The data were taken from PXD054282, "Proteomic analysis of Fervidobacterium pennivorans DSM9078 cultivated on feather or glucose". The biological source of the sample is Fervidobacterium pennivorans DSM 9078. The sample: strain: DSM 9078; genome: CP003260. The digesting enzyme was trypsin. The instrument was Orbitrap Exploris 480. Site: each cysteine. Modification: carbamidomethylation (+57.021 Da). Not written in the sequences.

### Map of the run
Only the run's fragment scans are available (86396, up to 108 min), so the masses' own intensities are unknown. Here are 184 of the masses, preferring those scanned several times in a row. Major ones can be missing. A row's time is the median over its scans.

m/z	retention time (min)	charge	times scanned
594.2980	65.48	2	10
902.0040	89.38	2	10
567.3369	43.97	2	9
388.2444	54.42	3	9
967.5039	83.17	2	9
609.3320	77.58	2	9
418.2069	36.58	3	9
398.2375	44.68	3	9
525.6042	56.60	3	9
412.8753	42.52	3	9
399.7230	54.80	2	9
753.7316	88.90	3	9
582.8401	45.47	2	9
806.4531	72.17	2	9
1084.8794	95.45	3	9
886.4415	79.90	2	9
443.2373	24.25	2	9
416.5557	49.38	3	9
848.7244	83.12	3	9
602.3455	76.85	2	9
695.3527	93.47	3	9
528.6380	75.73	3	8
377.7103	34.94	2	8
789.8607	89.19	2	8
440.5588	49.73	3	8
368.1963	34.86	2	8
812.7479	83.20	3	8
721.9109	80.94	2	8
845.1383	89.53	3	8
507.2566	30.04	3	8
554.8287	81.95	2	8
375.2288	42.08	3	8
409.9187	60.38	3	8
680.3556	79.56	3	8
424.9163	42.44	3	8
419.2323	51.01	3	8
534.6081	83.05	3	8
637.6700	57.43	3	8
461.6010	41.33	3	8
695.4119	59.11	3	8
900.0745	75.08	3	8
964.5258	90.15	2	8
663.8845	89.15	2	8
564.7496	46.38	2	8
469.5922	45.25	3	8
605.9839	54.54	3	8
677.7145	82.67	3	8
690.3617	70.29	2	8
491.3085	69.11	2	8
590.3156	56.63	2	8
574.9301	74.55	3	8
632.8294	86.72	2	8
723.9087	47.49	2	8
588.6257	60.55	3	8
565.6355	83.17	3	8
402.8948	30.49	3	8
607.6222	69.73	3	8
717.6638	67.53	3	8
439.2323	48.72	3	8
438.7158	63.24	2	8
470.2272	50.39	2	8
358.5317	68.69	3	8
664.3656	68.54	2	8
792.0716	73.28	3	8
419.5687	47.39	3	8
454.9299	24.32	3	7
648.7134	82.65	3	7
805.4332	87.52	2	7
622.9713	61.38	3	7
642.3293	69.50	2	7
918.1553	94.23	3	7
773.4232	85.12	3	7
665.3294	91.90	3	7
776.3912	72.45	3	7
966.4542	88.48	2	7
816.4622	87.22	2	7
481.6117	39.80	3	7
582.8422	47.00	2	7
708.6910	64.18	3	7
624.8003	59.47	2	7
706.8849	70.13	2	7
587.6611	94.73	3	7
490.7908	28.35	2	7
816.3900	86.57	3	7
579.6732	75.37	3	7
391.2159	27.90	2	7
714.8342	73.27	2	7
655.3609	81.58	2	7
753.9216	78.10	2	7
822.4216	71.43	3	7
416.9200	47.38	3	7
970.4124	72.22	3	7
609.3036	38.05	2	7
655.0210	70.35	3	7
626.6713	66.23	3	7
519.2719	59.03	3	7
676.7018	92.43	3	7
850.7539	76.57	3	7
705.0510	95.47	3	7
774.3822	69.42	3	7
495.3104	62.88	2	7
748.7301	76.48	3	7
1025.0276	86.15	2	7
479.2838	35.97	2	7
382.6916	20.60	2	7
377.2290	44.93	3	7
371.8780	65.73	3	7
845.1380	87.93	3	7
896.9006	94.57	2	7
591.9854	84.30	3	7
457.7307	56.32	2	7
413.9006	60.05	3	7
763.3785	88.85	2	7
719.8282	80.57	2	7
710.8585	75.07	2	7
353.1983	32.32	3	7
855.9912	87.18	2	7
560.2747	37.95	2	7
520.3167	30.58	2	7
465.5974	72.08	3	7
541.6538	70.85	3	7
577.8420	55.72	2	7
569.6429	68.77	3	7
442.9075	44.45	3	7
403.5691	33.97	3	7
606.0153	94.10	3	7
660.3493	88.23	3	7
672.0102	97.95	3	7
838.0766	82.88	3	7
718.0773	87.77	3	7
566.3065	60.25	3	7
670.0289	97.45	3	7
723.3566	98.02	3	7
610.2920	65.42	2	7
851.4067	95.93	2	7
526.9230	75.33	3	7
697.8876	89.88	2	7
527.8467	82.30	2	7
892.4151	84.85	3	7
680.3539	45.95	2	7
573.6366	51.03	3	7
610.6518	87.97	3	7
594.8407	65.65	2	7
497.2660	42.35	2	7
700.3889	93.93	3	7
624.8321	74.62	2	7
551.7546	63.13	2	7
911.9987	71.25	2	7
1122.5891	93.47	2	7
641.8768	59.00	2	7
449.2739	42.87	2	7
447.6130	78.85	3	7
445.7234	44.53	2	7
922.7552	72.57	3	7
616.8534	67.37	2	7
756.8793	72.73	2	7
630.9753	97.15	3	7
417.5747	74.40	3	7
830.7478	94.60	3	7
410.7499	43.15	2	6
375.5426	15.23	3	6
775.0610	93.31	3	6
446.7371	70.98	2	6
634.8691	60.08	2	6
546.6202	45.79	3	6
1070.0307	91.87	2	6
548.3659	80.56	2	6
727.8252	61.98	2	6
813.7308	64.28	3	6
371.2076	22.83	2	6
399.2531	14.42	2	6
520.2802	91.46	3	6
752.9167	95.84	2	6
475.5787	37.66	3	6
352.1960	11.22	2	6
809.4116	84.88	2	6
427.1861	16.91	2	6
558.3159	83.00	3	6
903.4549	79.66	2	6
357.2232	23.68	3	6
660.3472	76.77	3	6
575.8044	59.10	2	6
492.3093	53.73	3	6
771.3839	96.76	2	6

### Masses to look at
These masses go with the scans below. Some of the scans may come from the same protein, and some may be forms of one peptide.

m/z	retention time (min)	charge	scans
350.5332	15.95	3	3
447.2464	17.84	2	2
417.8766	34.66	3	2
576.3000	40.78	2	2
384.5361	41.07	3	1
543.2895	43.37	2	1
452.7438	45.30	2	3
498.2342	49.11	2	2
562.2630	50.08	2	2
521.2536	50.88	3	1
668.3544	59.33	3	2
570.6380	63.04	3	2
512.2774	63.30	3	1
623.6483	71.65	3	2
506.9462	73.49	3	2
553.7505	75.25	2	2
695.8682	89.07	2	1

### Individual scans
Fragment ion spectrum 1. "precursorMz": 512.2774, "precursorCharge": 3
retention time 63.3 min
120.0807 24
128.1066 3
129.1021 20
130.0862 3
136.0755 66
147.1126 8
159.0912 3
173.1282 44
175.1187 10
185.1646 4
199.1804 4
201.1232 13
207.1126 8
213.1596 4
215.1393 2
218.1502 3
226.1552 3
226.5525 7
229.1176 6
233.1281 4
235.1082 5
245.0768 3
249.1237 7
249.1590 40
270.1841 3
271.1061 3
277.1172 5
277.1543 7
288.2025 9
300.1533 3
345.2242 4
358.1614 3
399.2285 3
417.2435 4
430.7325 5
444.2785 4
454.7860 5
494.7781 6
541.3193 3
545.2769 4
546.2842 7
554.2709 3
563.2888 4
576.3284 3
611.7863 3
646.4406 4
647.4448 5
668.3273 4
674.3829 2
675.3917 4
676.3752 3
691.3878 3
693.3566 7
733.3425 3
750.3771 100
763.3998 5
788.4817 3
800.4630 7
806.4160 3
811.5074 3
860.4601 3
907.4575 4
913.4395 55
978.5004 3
Labelled peaks: immonium F (120.0807); y_1-18 (129.1021); y_1-17 (130.0862); y_1 (147.1126); a_2 (249.1237); b_2 (277.1172)
First choice: FELPKAEAIELM(+15.99)K
Probability: 45%
Source protein: Threonine--tRNA ligase (thrS, H9UC13), if the peptide is right

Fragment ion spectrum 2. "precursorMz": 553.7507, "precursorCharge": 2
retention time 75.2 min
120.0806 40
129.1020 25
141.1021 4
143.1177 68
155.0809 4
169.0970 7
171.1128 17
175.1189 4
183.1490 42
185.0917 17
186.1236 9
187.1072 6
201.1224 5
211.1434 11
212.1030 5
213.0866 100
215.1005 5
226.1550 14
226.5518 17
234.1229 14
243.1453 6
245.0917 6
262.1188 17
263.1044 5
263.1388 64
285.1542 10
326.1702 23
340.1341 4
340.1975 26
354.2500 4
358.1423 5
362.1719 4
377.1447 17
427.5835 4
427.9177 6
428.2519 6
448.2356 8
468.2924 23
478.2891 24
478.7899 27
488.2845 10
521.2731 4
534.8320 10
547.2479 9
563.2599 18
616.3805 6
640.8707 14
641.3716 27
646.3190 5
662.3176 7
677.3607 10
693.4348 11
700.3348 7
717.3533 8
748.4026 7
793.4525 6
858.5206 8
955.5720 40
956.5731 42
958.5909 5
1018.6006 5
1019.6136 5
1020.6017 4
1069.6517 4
Labelled peaks: immonium F (120.0806); y_1 (175.1189); y_3 (448.2356); y_4 (563.2599); y_5 (662.3176)
First choice: (-17.03)-QGEFVDLCR
Probability: 90%
Source protein: Threonine--tRNA ligase (thrS, H9UC13)

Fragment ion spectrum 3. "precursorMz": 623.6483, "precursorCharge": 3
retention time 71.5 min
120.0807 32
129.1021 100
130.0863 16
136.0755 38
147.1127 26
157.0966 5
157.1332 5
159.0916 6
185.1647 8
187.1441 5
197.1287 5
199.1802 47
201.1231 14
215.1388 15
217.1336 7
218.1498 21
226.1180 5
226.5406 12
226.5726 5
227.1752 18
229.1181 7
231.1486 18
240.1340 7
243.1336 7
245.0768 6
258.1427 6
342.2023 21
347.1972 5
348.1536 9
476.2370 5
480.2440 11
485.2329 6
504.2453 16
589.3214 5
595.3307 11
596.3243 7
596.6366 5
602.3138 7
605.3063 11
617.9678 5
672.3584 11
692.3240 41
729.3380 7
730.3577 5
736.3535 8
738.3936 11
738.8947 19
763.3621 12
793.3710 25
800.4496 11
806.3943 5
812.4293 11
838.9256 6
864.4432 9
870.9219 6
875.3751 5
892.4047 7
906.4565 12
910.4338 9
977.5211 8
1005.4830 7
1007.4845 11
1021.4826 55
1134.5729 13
Labelled peaks: y_1-18 (129.1021); y_1-17 (130.0863); immonium Y (136.0755); y_1 (147.1127); y_2-17 (201.1231); y_2 (218.1498); b_2-18 (240.1340); b_2 (258.1427); y_3 (347.1972); y_4 (476.2370); y_5 (589.3214); precursor-64(3+) (602.3138); precursor-17(3+) (617.9678); y_6-64 (672.3584); b_6 (729.3380); y_6 (736.3535); y_7-64 (800.4496); y_13(2+) (806.3943); y_14-64(2+) (838.9256); y_7 (864.4432); y_14(2+) (870.9219); b_7-17 (875.3751); b_7 (892.4047); y_8 (977.5211); b_8 (1005.4830)
First choice: KEDLENYLKM(+15.99)LEEAK
Probability: 99%
Source protein: Threonine--tRNA ligase (thrS, H9UC13)
Further peaks fit a co-eluting peptide: ILDITPDGFEK (2+), giving b_2 (227.1752); b_3 (342.2023); y_4 (480.2440); y_6 (692.3240); y_7 (793.3710); y_8 (906.4565); y_9 (1021.4826); y_10 (1134.5729)

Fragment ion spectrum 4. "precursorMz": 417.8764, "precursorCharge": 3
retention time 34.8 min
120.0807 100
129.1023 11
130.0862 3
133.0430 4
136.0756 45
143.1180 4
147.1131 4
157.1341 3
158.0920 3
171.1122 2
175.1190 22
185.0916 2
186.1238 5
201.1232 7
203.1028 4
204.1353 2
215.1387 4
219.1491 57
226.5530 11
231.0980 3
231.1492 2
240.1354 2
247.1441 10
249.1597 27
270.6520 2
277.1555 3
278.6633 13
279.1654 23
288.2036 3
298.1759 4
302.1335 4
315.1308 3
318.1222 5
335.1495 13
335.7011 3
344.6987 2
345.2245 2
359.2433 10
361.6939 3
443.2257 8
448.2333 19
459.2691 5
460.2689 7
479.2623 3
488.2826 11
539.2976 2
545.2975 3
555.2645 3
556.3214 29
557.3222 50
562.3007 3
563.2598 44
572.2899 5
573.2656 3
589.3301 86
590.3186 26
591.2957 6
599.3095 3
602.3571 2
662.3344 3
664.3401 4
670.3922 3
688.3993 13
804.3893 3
Relative to scan 2, the neutral mass is about 145.12 Da heavier. Shared peaks include scan 2's y_1, y_3 and y_4.
Labelled peaks: b_2-18(2+) (120.0807); immonium C(cam) (133.0430); y_1-17 (158.0920); y_1 (175.1190); b_2-17 (240.1354); internal-QGE (315.1308); y_2-17 (318.1222); y_2 (335.1495); b_4 (443.2257); y_3 (448.2333); y_4 (563.2598); b_5-17 (573.2656); y_5 (662.3344); b_7 (804.3893)
First choice: KQGEFVDLCR
Probability: 99%
Source protein: Threonine--tRNA ligase (thrS, H9UC13)

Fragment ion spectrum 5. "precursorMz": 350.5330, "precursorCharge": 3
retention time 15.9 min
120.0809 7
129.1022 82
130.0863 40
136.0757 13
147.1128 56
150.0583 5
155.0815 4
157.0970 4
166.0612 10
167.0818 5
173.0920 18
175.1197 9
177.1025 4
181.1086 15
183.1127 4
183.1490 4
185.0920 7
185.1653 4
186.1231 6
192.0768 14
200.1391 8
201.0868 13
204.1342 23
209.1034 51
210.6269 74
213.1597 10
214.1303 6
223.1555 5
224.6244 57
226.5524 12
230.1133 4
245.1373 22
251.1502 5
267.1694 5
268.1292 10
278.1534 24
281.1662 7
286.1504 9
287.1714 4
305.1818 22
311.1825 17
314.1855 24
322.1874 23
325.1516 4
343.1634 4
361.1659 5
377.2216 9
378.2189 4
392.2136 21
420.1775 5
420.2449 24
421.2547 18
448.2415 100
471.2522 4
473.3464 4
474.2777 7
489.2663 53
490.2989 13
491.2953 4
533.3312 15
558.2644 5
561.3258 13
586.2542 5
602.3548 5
Labelled peaks: y_1-18 (129.1022); y_1-17 (130.0863); y_1 (147.1128); internal-GP (155.0815); internal-PS-28 (157.0970); internal-PS-18 (167.0818); internal-PS (185.0920); y_2-18 (186.1231); y_2 (204.1342); b_2 (214.1303); internal-HL-28 (223.1555); b_4(2+) (224.6244); y_5(2+) (245.1373); internal-HL (251.1502); b_5(2+) (281.1662); y_3-18 (287.1714); y_3 (305.1818); b_3 (311.1825); internal-PSTG (343.1634); y_4 (392.2136); a_4 (420.2449); b_4 (448.2415); y_5-18 (471.2522); y_5 (489.2663); a_5 (533.3312); b_5 (561.3258); y_6 (602.3548)
First choice: RGPHLPSTGK
Probability: 99%
Source protein: Threonine--tRNA ligase (thrS, H9UC13)

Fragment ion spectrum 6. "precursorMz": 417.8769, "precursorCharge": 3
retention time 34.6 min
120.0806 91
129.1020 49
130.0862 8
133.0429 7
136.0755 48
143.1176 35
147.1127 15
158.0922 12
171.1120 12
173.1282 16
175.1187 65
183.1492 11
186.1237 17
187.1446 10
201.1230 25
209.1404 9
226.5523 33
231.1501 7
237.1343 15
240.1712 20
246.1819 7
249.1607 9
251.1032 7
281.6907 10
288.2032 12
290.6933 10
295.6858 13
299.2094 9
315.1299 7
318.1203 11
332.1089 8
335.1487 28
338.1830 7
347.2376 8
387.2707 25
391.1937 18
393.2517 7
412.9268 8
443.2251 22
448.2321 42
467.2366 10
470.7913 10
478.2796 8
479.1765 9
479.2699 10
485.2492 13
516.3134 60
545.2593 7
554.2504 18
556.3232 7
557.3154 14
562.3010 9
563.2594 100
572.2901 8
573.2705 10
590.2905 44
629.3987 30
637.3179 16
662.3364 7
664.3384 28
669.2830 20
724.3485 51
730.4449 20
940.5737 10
The same precursor as scan 4 and at about the same time. Shared peaks include that scan's b_4, y_1, y_2, y_3 and y_4.
Labelled peaks: b_2-18(2+) (120.0806); immonium C(cam) (133.0429); y_1-17 (158.0922); y_1 (175.1187); internal-QGE (315.1299); y_2-17 (318.1203); y_2 (335.1487); b_4 (443.2251); y_3 (448.2321); a_5 (562.3010); y_4 (563.2594); b_5-17 (573.2705); b_5 (590.2905)
First choice: KQGEFVDLCR
Probability: 99%
Source protein: Threonine--tRNA ligase (thrS, H9UC13)

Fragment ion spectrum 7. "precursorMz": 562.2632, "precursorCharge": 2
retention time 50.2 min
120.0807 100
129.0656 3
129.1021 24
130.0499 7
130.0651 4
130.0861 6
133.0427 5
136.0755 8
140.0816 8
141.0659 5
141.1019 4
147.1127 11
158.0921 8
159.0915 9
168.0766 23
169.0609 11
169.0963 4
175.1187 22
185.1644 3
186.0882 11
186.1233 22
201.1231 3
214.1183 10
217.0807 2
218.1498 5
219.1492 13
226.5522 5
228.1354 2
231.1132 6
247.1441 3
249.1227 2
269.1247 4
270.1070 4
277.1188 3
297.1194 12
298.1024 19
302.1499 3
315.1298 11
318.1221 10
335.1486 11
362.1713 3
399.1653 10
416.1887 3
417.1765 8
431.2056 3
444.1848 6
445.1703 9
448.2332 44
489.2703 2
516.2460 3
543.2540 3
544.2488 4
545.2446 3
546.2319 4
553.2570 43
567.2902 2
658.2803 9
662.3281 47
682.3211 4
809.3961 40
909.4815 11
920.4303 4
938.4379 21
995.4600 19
Relative to scan 2, this peptide measures about 17.02 Da heavier. Shared peaks include that scan's y_1, y_3 and y_5.
Labelled peaks: immonium F (120.0807); immonium C(cam) (133.0427); a_2 (158.0921); b_2-18 (168.0766); b_2-17 (169.0609); y_1 (175.1187); b_2 (186.0882); internal-FV-28 (219.1492); internal-FV (247.1441); internal-EF-28 (249.1227); internal-EF (277.1188); b_3-18 (297.1194); b_3-17 (298.1024); b_3 (315.1298); y_2-17 (318.1221); y_2 (335.1486); internal-FVD (362.1713); y_3-17 (431.2056); b_4-18 (444.1848); b_4-17 (445.1703); y_3 (448.2332); b_5-18 (543.2540); y_4-18 (545.2446); y_4-17 (546.2319); precursor-18(2+) (553.2570); b_6-18 (658.2803); y_5 (662.3281); y_6 (809.3961); y_7-18 (920.4303); y_7 (938.4379); y_8 (995.4600)
First choice: QGEFVDLCR
Probability: 99%
Source protein: Threonine--tRNA ligase (thrS, H9UC13)

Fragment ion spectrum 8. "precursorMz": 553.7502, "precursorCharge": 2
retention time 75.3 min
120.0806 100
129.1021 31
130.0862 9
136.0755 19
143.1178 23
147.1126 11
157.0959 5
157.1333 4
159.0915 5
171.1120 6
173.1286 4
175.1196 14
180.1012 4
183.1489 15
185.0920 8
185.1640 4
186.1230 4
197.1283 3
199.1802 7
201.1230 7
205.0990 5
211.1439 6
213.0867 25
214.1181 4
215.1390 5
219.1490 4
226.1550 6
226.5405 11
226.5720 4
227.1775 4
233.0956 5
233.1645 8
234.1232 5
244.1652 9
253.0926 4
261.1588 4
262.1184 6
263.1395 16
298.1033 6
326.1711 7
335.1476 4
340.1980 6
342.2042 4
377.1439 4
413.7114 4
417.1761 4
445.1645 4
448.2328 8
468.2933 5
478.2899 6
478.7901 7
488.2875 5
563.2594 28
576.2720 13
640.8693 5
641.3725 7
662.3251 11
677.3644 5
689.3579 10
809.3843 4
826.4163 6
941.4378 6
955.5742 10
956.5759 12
The same precursor as scan 2 and at about the same time. Shared peaks include that scan's y_1, y_3, y_4 and y_5.
Labelled peaks: immonium F (120.0806); y_1 (175.1196); b_3 (298.1033); y_2 (335.1476); a_4 (417.1761); b_4 (445.1645); y_3 (448.2328); y_4 (563.2594); y_5 (662.3251); y_6 (809.3843)
First choice: (-17.03)-QGEFVDLCR
Probability: 99%
Source protein: Threonine--tRNA ligase (thrS, H9UC13)

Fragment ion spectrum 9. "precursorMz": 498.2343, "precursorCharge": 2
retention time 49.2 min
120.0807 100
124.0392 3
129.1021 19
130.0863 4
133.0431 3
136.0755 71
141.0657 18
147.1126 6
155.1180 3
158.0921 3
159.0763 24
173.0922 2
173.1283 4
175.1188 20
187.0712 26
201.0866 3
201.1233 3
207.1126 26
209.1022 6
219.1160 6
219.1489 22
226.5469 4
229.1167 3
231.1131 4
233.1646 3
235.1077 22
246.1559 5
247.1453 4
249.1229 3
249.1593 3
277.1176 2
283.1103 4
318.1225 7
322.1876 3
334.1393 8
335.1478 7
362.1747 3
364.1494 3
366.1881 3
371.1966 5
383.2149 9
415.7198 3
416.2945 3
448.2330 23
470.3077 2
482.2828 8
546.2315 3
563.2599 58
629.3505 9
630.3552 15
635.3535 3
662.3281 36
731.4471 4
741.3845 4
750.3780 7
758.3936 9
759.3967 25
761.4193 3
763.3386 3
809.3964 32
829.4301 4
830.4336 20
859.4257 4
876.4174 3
Compared with scan 7, the neutral mass is about 128.06 Da lighter. Recurring here: that scan's y_1, y_2, y_3, y_5 and y_6. Shifted by that mass: that scan's b_3 to 187.0712 (b_2 here).
Labelled peaks: immonium F (120.0807); immonium C(cam) (133.0431); y_1-17 (158.0921); a_2 (159.0763); y_1 (175.1188); b_2 (187.0712); internal-DL-28 (201.1233); internal-FV-28 (219.1489); internal-DL (229.1167); internal-FV (247.1453); internal-EF-28 (249.1229); internal-EF (277.1176); y_2-17 (318.1225); b_3 (334.1393); y_2 (335.1478); y_3 (448.2330); y_4-17 (546.2315); y_4 (563.2599); y_5 (662.3281); y_6 (809.3964)
First choice: GEFVDLCR
Probability: 99%
Source protein: Threonine--tRNA ligase (thrS, H9UC13)

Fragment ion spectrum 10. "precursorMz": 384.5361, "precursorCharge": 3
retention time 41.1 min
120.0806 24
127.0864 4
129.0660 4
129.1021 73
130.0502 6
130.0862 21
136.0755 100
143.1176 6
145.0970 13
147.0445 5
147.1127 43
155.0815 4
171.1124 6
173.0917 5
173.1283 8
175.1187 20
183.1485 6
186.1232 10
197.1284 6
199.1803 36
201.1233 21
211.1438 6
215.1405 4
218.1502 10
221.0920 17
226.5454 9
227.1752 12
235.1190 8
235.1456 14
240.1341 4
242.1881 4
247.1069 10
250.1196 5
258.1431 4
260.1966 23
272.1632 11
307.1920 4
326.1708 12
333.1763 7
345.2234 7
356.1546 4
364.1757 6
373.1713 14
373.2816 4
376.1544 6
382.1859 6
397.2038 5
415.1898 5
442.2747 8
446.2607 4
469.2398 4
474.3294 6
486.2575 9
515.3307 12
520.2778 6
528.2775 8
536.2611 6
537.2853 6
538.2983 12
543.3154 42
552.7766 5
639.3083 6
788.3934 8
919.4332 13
Labelled peaks: y_1-18 (129.1021); y_1-17 (130.0862); immonium Y (136.0755); y_1 (147.1127); b_4-17(2+) (235.1190); b_2-18 (240.1341); y_2-18 (242.1881); b_2 (258.1431); y_2 (260.1966); b_3 (373.1713); b_4 (486.2575); y_4-17 (520.2778)
First choice: KEDLENYLK
Probability: 98%
Source protein: Threonine--tRNA ligase (thrS, H9UC13)

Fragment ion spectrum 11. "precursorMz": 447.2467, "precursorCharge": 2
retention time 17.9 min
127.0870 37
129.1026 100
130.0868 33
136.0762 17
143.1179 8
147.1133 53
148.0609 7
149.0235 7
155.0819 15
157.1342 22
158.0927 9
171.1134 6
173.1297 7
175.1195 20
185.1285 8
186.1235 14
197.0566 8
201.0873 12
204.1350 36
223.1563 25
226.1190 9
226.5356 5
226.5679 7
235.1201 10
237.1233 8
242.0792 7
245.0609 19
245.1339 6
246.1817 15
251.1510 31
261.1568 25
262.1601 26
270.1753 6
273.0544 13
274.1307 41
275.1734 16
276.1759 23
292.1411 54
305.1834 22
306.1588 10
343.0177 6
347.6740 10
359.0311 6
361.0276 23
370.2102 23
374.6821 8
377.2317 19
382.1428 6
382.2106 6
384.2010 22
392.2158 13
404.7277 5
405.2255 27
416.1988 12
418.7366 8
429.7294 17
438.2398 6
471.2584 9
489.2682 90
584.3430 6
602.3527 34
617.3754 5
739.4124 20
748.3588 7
Relative to scan 5, this peptide measures about 156.10 Da lighter. Recurring here: that scan's y_1, y_2, y_3, y_4, y_5 and y_6. Moved by the same mass: that scan's b_3 to 155.0819 (b_2 here), b_4 to 292.1411 (b_3 here), b_5 to 405.2255 (b_4 here).
Labelled peaks: a_2 (127.0870); y_1-18 (129.1026); y_1-17 (130.0868); y_1 (147.1133); b_2 (155.0819); y_2-18 (186.1235); y_2 (204.1350); internal-HL-28 (223.1563); internal-PH (235.1201); internal-HL (251.1510); b_3-18 (274.1307); b_3 (292.1411); y_3 (305.1834); y_7(2+) (370.2102); a_4 (377.2317); y_4 (392.2158); b_4 (405.2255); y_8(2+) (418.7366); precursor-18(2+) (438.2398); y_5-18 (471.2584); y_5 (489.2682); y_6-18 (584.3430); y_6 (602.3527); y_7 (739.4124)
First choice: GPHLPSTGK
Probability: 99%
Source protein: Threonine--tRNA ligase (thrS, H9UC13)

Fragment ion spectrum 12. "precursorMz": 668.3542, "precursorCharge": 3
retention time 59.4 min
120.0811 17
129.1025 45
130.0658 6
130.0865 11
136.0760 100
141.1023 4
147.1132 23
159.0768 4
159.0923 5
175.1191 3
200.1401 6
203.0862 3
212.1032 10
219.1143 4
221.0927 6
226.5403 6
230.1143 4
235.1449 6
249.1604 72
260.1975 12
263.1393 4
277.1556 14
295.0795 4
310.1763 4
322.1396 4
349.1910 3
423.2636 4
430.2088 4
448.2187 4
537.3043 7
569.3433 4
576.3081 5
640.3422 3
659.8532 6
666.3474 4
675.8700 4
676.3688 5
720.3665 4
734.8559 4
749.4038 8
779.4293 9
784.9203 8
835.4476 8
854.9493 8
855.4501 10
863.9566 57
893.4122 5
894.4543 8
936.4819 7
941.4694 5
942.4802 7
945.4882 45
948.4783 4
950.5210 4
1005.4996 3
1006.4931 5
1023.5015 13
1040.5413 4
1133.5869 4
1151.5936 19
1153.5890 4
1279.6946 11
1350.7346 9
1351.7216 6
Labelled peaks: immonium F (120.0811); y_1-18 (129.1025); y_1-17 (130.0865); immonium Y (136.0760); y_1 (147.1132); internal-GT (159.0768); internal-AK (200.1401); internal-GTA-18 (212.1032); internal-AF (219.1143); internal-YG (221.0927); internal-GTA (230.1143); a_2 (249.1604); y_2 (260.1975); b_2 (277.1556); internal-YGT (322.1396); y_3 (423.2636); y_4 (537.3043); y_9(2+) (576.3081); y_5 (666.3474); y_11(2+) (675.8700); y_11(2+) iso1 (676.3688); y_12(2+) (749.4038); y_6 (779.4293); y_13(2+) (784.9203); y_14(2+) (835.4476); y_15-18(2+) (854.9493); y_15-17(2+) (855.4501); y_15(2+) (863.9566); y_7 (894.4543); y_16-18(2+) (936.4819); y_16(2+) (945.4882); y_8-18 (1005.4996); y_8 (1023.5015); y_9-18 (1133.5869); y_9 (1151.5936); y_10 (1279.6946); y_11 (1350.7346)
First choice: IYGTAFAKKEDLENYLK
Probability: 99%
Source protein: Threonine--tRNA ligase (thrS, H9UC13)

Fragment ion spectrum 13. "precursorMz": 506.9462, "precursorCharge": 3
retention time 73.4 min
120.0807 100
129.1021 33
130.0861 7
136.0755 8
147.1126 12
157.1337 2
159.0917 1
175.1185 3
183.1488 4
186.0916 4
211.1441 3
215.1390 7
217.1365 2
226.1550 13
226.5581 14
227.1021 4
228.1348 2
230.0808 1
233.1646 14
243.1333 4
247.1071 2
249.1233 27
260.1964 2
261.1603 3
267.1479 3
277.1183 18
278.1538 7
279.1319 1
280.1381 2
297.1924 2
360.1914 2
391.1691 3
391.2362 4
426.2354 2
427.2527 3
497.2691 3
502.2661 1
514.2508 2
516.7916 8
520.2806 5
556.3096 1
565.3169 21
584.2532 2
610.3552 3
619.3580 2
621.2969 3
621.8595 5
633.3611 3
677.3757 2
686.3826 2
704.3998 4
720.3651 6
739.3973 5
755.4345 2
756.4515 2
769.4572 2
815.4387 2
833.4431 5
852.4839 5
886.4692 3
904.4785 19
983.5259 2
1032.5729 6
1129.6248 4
Labelled peaks: immonium F (120.0807); y_1-18 (129.1021); y_1-17 (130.0861); y_1 (147.1126); internal-LP-28 (183.1488); internal-LP (211.1441); internal-EL-28 (215.1390); internal-PK (226.1550); internal-EL (243.1333); a_2 (249.1233); b_2 (277.1183); y_2 (278.1538); internal-PKA (297.1924); y_3 (391.2362); internal-PKAE (426.2354); internal-AIEL (427.2527); internal-PKAEA (497.2691); y_4-18 (502.2661); y_9(2+) (516.7916); y_4 (520.2806); y_10-18(2+) (556.3096); y_10(2+) (565.3169); internal-PKAEAI (610.3552); y_11(2+) (621.8595); y_5 (633.3611); y_12-18(2+) (677.3757); b_6 (686.3826); y_6 (704.3998); b_7 (815.4387); y_7 (833.4431); b_8 (886.4692); y_8 (904.4785); y_9 (1032.5729); y_10 (1129.6248)
First choice: FELPKAEAIELMK
Probability: 99%
Source protein: Threonine--tRNA ligase (thrS, H9UC13)

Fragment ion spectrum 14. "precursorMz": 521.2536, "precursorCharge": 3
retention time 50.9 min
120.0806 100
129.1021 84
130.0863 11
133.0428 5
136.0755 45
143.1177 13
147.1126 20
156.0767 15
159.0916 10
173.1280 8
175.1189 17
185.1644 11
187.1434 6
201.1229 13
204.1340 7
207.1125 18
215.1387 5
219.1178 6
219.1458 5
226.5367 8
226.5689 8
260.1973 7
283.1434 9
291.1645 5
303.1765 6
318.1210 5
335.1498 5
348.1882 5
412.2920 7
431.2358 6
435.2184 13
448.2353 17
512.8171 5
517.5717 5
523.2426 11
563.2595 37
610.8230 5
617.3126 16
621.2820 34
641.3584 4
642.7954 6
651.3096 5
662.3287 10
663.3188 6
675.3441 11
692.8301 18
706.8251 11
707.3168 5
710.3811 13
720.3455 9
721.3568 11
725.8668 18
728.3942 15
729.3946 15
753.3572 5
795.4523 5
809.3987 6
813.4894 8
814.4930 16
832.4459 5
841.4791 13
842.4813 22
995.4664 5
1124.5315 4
Against scan 6, this peptide measures about 310.13 Da heavier. The peaks in common include scan 6's y_1, y_2, y_3 and y_4. Shifted by that mass: scan 6's b_4 to 753.3572 (b_6 here).
Labelled peaks: immonium F (120.0806); immonium C(cam) (133.0428); immonium Y (136.0755); y_1 (175.1189); a_2 (283.1434); y_2-17 (318.1210); y_2 (335.1498); y_3 (448.2353); y_4 (563.2595); y_10-18(2+) (617.3126); y_5 (662.3287); b_6 (753.3572); y_6 (809.3987); y_8 (995.4664)
First choice: FYKQGEFVDLCR
Probability: 99%
Source protein: Threonine--tRNA ligase (thrS, H9UC13)

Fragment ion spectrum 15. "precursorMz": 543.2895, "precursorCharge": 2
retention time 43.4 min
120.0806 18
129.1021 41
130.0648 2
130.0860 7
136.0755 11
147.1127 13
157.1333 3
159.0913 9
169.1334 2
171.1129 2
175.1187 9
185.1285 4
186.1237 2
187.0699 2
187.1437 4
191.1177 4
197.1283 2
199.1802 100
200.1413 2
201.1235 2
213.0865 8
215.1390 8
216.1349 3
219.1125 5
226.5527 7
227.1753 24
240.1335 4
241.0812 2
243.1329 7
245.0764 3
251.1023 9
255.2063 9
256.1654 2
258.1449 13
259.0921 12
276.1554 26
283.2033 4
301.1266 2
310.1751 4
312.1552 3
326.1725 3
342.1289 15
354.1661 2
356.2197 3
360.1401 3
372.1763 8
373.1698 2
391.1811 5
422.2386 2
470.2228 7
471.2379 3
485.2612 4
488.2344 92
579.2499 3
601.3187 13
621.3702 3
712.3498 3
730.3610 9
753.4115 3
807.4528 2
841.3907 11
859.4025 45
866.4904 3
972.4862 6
Labelled peaks: y_1-18 (129.1021); y_1-17 (130.0860); y_1 (147.1127); a_2 (199.1802); internal-PD (213.0865); internal-IE-28 (215.1390); b_2 (227.1753); internal-EE-18 (241.0812); internal-IE (243.1329); internal-DE (245.0764); y_2-18 (258.1449); internal-EE (259.0921); y_2 (276.1554); internal-IPD (326.1725); internal-PDE (342.1289); internal-IEE-18 (354.1661); b_3 (356.2197); internal-IEE (372.1763); y_3-18 (373.1698); y_3 (391.1811); y_4-18 (470.2228); b_4 (485.2612); y_4 (488.2344); y_5 (601.3187); y_6-18 (712.3498); y_6 (730.3610); y_7-18 (841.3907); y_7 (859.4025); y_8 (972.4862)
First choice: LIEEIPDEK
Probability: 99%
Source protein: Threonine--tRNA ligase (thrS, H9UC13)

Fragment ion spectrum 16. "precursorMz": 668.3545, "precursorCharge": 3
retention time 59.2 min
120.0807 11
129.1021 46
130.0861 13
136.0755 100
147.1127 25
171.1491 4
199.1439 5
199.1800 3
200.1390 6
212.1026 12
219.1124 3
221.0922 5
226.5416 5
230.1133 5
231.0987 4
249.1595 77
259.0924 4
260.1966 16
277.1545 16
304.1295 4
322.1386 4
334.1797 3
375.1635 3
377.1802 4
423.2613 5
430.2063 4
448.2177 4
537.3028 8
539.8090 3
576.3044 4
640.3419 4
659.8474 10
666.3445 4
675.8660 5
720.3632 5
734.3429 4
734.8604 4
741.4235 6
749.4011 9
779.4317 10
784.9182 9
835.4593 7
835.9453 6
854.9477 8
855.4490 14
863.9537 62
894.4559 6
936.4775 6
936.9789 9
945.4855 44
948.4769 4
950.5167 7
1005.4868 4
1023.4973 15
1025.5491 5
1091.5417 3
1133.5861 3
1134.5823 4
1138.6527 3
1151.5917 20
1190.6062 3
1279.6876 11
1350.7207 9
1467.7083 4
Same precursor as scan 12 and at about the same time. The peaks in common include that scan's y_9(2+), y_10, y_11, y_11(2+), y_12(2+), y_13(2+), y_15(2+) and y_16(2+).
Labelled peaks: immonium F (120.0807); y_1-18 (129.1021); y_1-17 (130.0861); immonium Y (136.0755); y_1 (147.1127); internal-AK (200.1390); internal-GTA-18 (212.1026); internal-AF (219.1124); internal-YG (221.0922); internal-GTA (230.1133); a_2 (249.1595); y_2 (260.1966); b_2 (277.1545); internal-YGT-18 (304.1295); internal-YGT (322.1386); b_3 (334.1797); internal-GTAF (377.1802); y_3 (423.2613); y_4 (537.3028); y_9(2+) (576.3044); y_10(2+) (640.3419); y_5 (666.3445); y_11(2+) (675.8660); y_12(2+) (749.4011); y_6 (779.4317); y_13(2+) (784.9182); y_15-18(2+) (854.9477); y_15-18(2+) iso1 (855.4490); y_15(2+) (863.9537); y_7 (894.4559); y_16-18(2+) (936.4775); y_16-17(2+) (936.9789); y_16(2+) (945.4855); y_8-18 (1005.4868); y_8 (1023.4973); y_9-18 (1133.5861); y_9-18 iso1 (1134.5823); y_9 (1151.5917); y_10 (1279.6876); y_11 (1350.7207)
First choice: IYGTAFAKKEDLENYLK
Probability: 99%
Source protein: Threonine--tRNA ligase (thrS, H9UC13)

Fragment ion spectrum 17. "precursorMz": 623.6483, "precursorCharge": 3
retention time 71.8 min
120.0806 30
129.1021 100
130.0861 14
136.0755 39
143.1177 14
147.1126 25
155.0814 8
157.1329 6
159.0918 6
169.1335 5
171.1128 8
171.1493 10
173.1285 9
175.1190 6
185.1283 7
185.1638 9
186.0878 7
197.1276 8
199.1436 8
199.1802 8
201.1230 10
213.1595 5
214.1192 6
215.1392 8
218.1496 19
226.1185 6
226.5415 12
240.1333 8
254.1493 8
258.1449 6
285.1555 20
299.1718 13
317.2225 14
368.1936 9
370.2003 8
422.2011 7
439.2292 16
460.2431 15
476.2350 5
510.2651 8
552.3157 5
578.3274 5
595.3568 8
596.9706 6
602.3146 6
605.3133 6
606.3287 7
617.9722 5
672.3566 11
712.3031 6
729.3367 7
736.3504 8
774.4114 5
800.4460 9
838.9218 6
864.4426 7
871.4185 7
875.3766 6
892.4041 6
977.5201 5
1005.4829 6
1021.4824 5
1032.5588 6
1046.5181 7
Same precursor as scan 3 and at about the same time. Shared peaks include that scan's b_7, b_8, y_1, y_2, y_4, y_6, y_7 and y_8.
Labelled peaks: y_1-18 (129.1021); y_1-17 (130.0861); immonium Y (136.0755); y_1 (147.1126); y_2-17 (201.1230); y_2 (218.1496); b_2-18 (240.1333); b_2 (258.1449); y_4 (476.2350); precursor-64(3+) (602.3146); precursor-17(3+) (617.9722); y_6-64 (672.3566); b_6-17 (712.3031); b_6 (729.3367); y_6 (736.3504); y_7-64 (800.4460); y_7 (864.4426); b_7-17 (875.3766); b_7 (892.4041); y_8 (977.5201); b_8 (1005.4829)
First choice: KEDLENYLKM(+15.99)LEEAK
Probability: 99%
Source protein: Threonine--tRNA ligase (thrS, H9UC13)

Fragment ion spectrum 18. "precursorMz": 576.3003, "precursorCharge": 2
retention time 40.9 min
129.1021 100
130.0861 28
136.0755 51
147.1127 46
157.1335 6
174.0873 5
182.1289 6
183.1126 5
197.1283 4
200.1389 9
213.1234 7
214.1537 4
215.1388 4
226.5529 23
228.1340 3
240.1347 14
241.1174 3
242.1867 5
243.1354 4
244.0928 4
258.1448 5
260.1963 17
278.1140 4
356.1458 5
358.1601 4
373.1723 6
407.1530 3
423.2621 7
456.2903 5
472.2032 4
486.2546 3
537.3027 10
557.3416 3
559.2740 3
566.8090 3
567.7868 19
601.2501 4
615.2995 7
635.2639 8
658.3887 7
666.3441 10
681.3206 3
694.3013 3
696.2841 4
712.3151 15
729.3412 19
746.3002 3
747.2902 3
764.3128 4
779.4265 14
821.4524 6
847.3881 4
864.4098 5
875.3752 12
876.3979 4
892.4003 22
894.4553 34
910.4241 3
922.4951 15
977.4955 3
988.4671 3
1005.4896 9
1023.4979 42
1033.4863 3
Same neutral mass as scan 10, at another charge and at about the same time. The peaks in common include scan 10's b_2, b_3, b_4, y_1 and y_2.
Labelled peaks: y_1-18 (129.1021); y_1-17 (130.0861); immonium Y (136.0755); y_1 (147.1127); internal-LE-28 (215.1388); b_2-18 (240.1347); b_2-17 (241.1174); y_2-18 (242.1867); internal-LE (243.1354); internal-EN (244.0928); b_2 (258.1448); y_2 (260.1963); internal-NY (278.1140); b_3-17 (356.1458); internal-EDL (358.1601); b_3 (373.1723); internal-ENY (407.1530); y_3 (423.2621); internal-DLEN (472.2032); b_4 (486.2546); y_4 (537.3027); precursor-17(2+) (567.7868); b_5 (615.2995); y_5 (666.3441); b_6-17 (712.3151); b_6 (729.3412); y_6 (779.4265); a_7 (864.4098); b_7-17 (875.3752); b_7 (892.4003); y_7 (894.4553); a_8 (977.4955); b_8-17 (988.4671); b_8 (1005.4896); y_8 (1023.4979)
First choice: KEDLENYLK
Probability: 99%
Source protein: Threonine--tRNA ligase (thrS, H9UC13)

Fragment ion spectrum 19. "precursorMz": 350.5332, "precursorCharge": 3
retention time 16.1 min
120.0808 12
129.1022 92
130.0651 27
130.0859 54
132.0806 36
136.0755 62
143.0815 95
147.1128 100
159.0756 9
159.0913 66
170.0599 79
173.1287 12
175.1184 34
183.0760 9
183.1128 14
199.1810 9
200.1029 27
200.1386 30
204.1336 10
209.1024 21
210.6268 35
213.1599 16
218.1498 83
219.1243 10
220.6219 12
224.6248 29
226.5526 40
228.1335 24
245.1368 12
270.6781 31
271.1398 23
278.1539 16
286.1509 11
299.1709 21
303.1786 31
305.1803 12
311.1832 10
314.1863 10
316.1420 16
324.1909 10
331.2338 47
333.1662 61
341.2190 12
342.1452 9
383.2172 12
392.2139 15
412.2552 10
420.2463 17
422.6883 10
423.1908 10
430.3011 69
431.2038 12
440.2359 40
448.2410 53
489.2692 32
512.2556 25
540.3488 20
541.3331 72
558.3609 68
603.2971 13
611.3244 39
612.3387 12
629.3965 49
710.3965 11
The same precursor as scan 5 and at about the same time. Shared peaks include scan 5's b_4, b_4(2+), y_1, y_2, y_3, y_4, y_5 and y_5(2+).
Labelled peaks: y_1-18 (129.1022); y_1-17 (130.0859); y_1 (147.1128); y_2 (204.1336); b_4(2+) (224.6248); y_5(2+) (245.1368); y_3 (305.1803); b_3 (311.1832); y_4 (392.2139); a_4 (420.2463); b_4 (448.2410); y_5 (489.2692)
First choice: RGPHLPSTGK
Probability: 99%
Source protein: Threonine--tRNA ligase (thrS, H9UC13)

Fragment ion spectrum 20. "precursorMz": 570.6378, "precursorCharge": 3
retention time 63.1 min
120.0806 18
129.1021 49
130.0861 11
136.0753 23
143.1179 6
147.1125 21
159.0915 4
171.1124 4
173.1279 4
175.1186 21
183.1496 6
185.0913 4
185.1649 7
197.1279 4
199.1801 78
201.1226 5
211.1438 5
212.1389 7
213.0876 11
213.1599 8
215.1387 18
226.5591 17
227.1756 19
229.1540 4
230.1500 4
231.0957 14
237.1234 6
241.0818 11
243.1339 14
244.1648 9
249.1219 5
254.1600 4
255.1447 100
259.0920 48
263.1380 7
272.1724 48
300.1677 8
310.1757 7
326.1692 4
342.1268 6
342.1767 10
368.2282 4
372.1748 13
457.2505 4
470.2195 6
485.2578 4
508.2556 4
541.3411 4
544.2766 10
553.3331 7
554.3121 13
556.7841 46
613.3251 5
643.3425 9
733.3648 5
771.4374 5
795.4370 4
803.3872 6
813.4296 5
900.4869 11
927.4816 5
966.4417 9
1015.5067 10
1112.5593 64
Compared with scan 15, this peptide measures about 624.33 Da heavier. Shared peaks include scan 15's b_2, b_4 and y_1. Moved by the same mass: scan 15's y_2 to 900.4869 (y_7 here), y_3 to 1015.5067 (y_8 here), y_4 to 1112.5593 (y_9 here).
Labelled peaks: immonium F (120.0806); y_1-18 (129.1021); y_1-17 (130.0861); immonium Y (136.0753); y_1 (147.1125); a_2 (199.1801); b_2 (227.1756); y_2 (310.1757); internal-IPD (326.1692); internal-PDE (342.1268); internal-IEE (372.1748); b_4 (485.2578); y_8(2+) (508.2556); y_4 (544.2766); y_9(2+) (556.7841); y_10(2+) (613.3251); y_5 (643.3425); y_12-18(2+) (733.3648); y_6 (771.4374); y_7 (900.4869); y_8 (1015.5067); y_9 (1112.5593)
First choice: LIEEIPDEKVSFYK
Probability: 99%
Source protein: Threonine--tRNA ligase (thrS, H9UC13)

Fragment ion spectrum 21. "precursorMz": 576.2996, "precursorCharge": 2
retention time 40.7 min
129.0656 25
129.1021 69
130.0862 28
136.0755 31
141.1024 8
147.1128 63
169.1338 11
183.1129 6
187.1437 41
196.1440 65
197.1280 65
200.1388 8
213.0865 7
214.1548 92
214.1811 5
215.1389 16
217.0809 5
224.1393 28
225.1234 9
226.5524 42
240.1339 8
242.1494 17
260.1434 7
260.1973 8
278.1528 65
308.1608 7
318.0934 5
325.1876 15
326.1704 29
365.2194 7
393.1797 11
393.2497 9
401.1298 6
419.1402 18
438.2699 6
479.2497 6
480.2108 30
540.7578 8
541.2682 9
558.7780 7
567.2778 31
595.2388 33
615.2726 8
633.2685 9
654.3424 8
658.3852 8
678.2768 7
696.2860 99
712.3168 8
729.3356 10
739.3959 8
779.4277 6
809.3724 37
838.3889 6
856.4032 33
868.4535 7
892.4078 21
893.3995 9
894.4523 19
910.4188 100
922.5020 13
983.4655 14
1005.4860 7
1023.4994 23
The same precursor as scan 18 and at about the same time. Recurring here: that scan's b_6, b_7, b_8, y_1, y_2, y_6, y_7 and y_8.
Labelled peaks: y_1-18 (129.1021); y_1-17 (130.0862); immonium Y (136.0755); y_1 (147.1128); b_2-18 (240.1339); y_2 (260.1973); b_6-17 (712.3168); b_6 (729.3356); y_6 (779.4277); b_7 (892.4078); y_7 (894.4523); b_8 (1005.4860); y_8 (1023.4994)
First choice: KEDLENYLK
Probability: 99%
Source protein: Threonine--tRNA ligase (thrS, H9UC13)
Further peaks fit a co-eluting peptide: QITLTDSDMK (2+), giving b_2 (242.1494); y_2 (278.1528); y_3 (393.1797); y_4 (480.2108); y_5 (595.2388); y_6 (696.2860); y_7 (809.3724); y_8 (910.4188)

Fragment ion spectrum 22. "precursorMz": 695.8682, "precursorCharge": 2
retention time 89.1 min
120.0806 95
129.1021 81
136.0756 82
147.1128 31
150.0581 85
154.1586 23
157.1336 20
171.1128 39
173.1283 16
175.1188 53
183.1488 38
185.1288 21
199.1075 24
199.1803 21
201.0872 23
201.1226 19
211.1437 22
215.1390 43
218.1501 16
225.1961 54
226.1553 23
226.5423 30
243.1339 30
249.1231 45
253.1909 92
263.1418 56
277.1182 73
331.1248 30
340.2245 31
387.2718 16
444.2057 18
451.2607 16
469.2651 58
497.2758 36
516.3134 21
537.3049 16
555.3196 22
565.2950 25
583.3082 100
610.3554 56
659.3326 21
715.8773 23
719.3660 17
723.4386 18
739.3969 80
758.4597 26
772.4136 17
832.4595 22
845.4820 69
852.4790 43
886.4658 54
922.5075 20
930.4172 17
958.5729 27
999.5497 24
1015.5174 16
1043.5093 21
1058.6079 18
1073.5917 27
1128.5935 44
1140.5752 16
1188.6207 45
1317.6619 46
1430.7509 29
Compared with scan 13, this peptide measures about 128.09 Da lighter. Shared peaks include scan 13's b_2 and b_8. Moved by the same mass: scan 13's y_2 to 150.0581 (y_1 here), y_3 to 263.1418 (y_2 here).
Labelled peaks: immonium F (120.0806); y_1 (150.0581); a_2 (249.1231); y_2 (263.1418); b_2 (277.1182); internal-PKAEAI (610.3554); b_8 (886.4658); b_9 (999.5497); b_10 (1128.5935)
First choice: FELPKAEAIELM
Probability: 80%
Source protein: Threonine--tRNA ligase (thrS, H9UC13), if the peptide is right

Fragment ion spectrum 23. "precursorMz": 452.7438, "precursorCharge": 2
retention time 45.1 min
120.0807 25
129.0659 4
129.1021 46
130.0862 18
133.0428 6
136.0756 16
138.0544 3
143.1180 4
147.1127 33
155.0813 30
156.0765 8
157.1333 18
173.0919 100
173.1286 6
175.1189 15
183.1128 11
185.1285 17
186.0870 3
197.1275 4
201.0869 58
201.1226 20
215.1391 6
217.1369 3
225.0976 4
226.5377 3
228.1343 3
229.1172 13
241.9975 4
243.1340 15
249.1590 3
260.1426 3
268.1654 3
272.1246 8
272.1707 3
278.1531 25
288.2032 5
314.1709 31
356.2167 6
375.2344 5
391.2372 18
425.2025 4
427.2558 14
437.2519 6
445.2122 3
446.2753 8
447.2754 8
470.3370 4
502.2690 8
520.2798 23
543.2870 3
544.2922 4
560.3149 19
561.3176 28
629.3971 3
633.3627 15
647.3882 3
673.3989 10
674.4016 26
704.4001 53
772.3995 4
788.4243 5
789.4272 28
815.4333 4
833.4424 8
Against scan 13, the neutral mass is about 614.34 Da lighter. Recurring here: scan 13's y_1, y_2, y_3, y_4, y_5, y_6 and y_7. Moved by the same mass: that scan's b_8 to 272.1246 (b_3 here).
Labelled peaks: y_1-18 (129.1021); y_1-17 (130.0862); y_1 (147.1127); internal-AI-28 (157.1333); a_2 (173.0919); internal-AI (185.1285); b_2 (201.0869); internal-IE-28 (215.1391); internal-IE (243.1340); y_2-18 (260.1426); b_3 (272.1246); y_2 (278.1531); internal-EAI (314.1709); internal-IEL (356.2167); y_3 (391.2372); internal-AIEL (427.2558); y_4-18 (502.2690); y_4 (520.2798); y_5 (633.3627); y_6 (704.4001); y_7-18 (815.4333); y_7 (833.4424)
First choice: AEAIELMK
Probability: 99%
Source protein: Threonine--tRNA ligase (thrS, H9UC13)
Further peaks fit a co-eluting peptide: LDINASIR (2+), giving y_1 (175.1189); b_2 (229.1172); y_2 (288.2032); y_3 (375.2344); y_4 (446.2753); y_5 (560.3149); y_6 (673.3989); y_7 (788.4243)

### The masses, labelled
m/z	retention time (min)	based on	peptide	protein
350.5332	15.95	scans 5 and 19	RGPHLPSTGK	thrS
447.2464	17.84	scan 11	GPHLPSTGK	thrS
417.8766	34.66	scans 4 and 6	KQGEFVDLCR	thrS
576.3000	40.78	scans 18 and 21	KEDLENYLK	thrS
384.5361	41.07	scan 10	KEDLENYLK	thrS
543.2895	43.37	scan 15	LIEEIPDEK	thrS
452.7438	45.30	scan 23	AEAIELMK	thrS
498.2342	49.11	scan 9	GEFVDLCR	thrS
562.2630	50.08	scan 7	QGEFVDLCR	thrS
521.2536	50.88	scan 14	FYKQGEFVDLCR	thrS
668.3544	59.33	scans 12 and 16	IYGTAFAKKEDLENYLK	thrS
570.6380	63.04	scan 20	LIEEIPDEKVSFYK	thrS
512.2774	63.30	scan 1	FELPKAEAIELM(+15.99)K (only a guess)	thrS, if the peptide is right
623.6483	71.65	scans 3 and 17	KEDLENYLKM(+15.99)LEEAK	thrS
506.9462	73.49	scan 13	FELPKAEAIELMK	thrS
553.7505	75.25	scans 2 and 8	(-17.03)-QGEFVDLCR	thrS
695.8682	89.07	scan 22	FELPKAEAIELM (uncertain)	thrS, if the peptide is right

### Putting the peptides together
- Scans 2, 3, 4, 5, 6, 7, 8, 9, 10, 11, 12, 13, 14, 15, 16, 17, 18, 19, 20, 21 and 23: 13 peptides of Threonine--tRNA ligase (thrS, H9UC13). These scans cover residues 141-153, 163-194 and 220-242 of its 643 residues. Scans 1 and 22 may belong here too.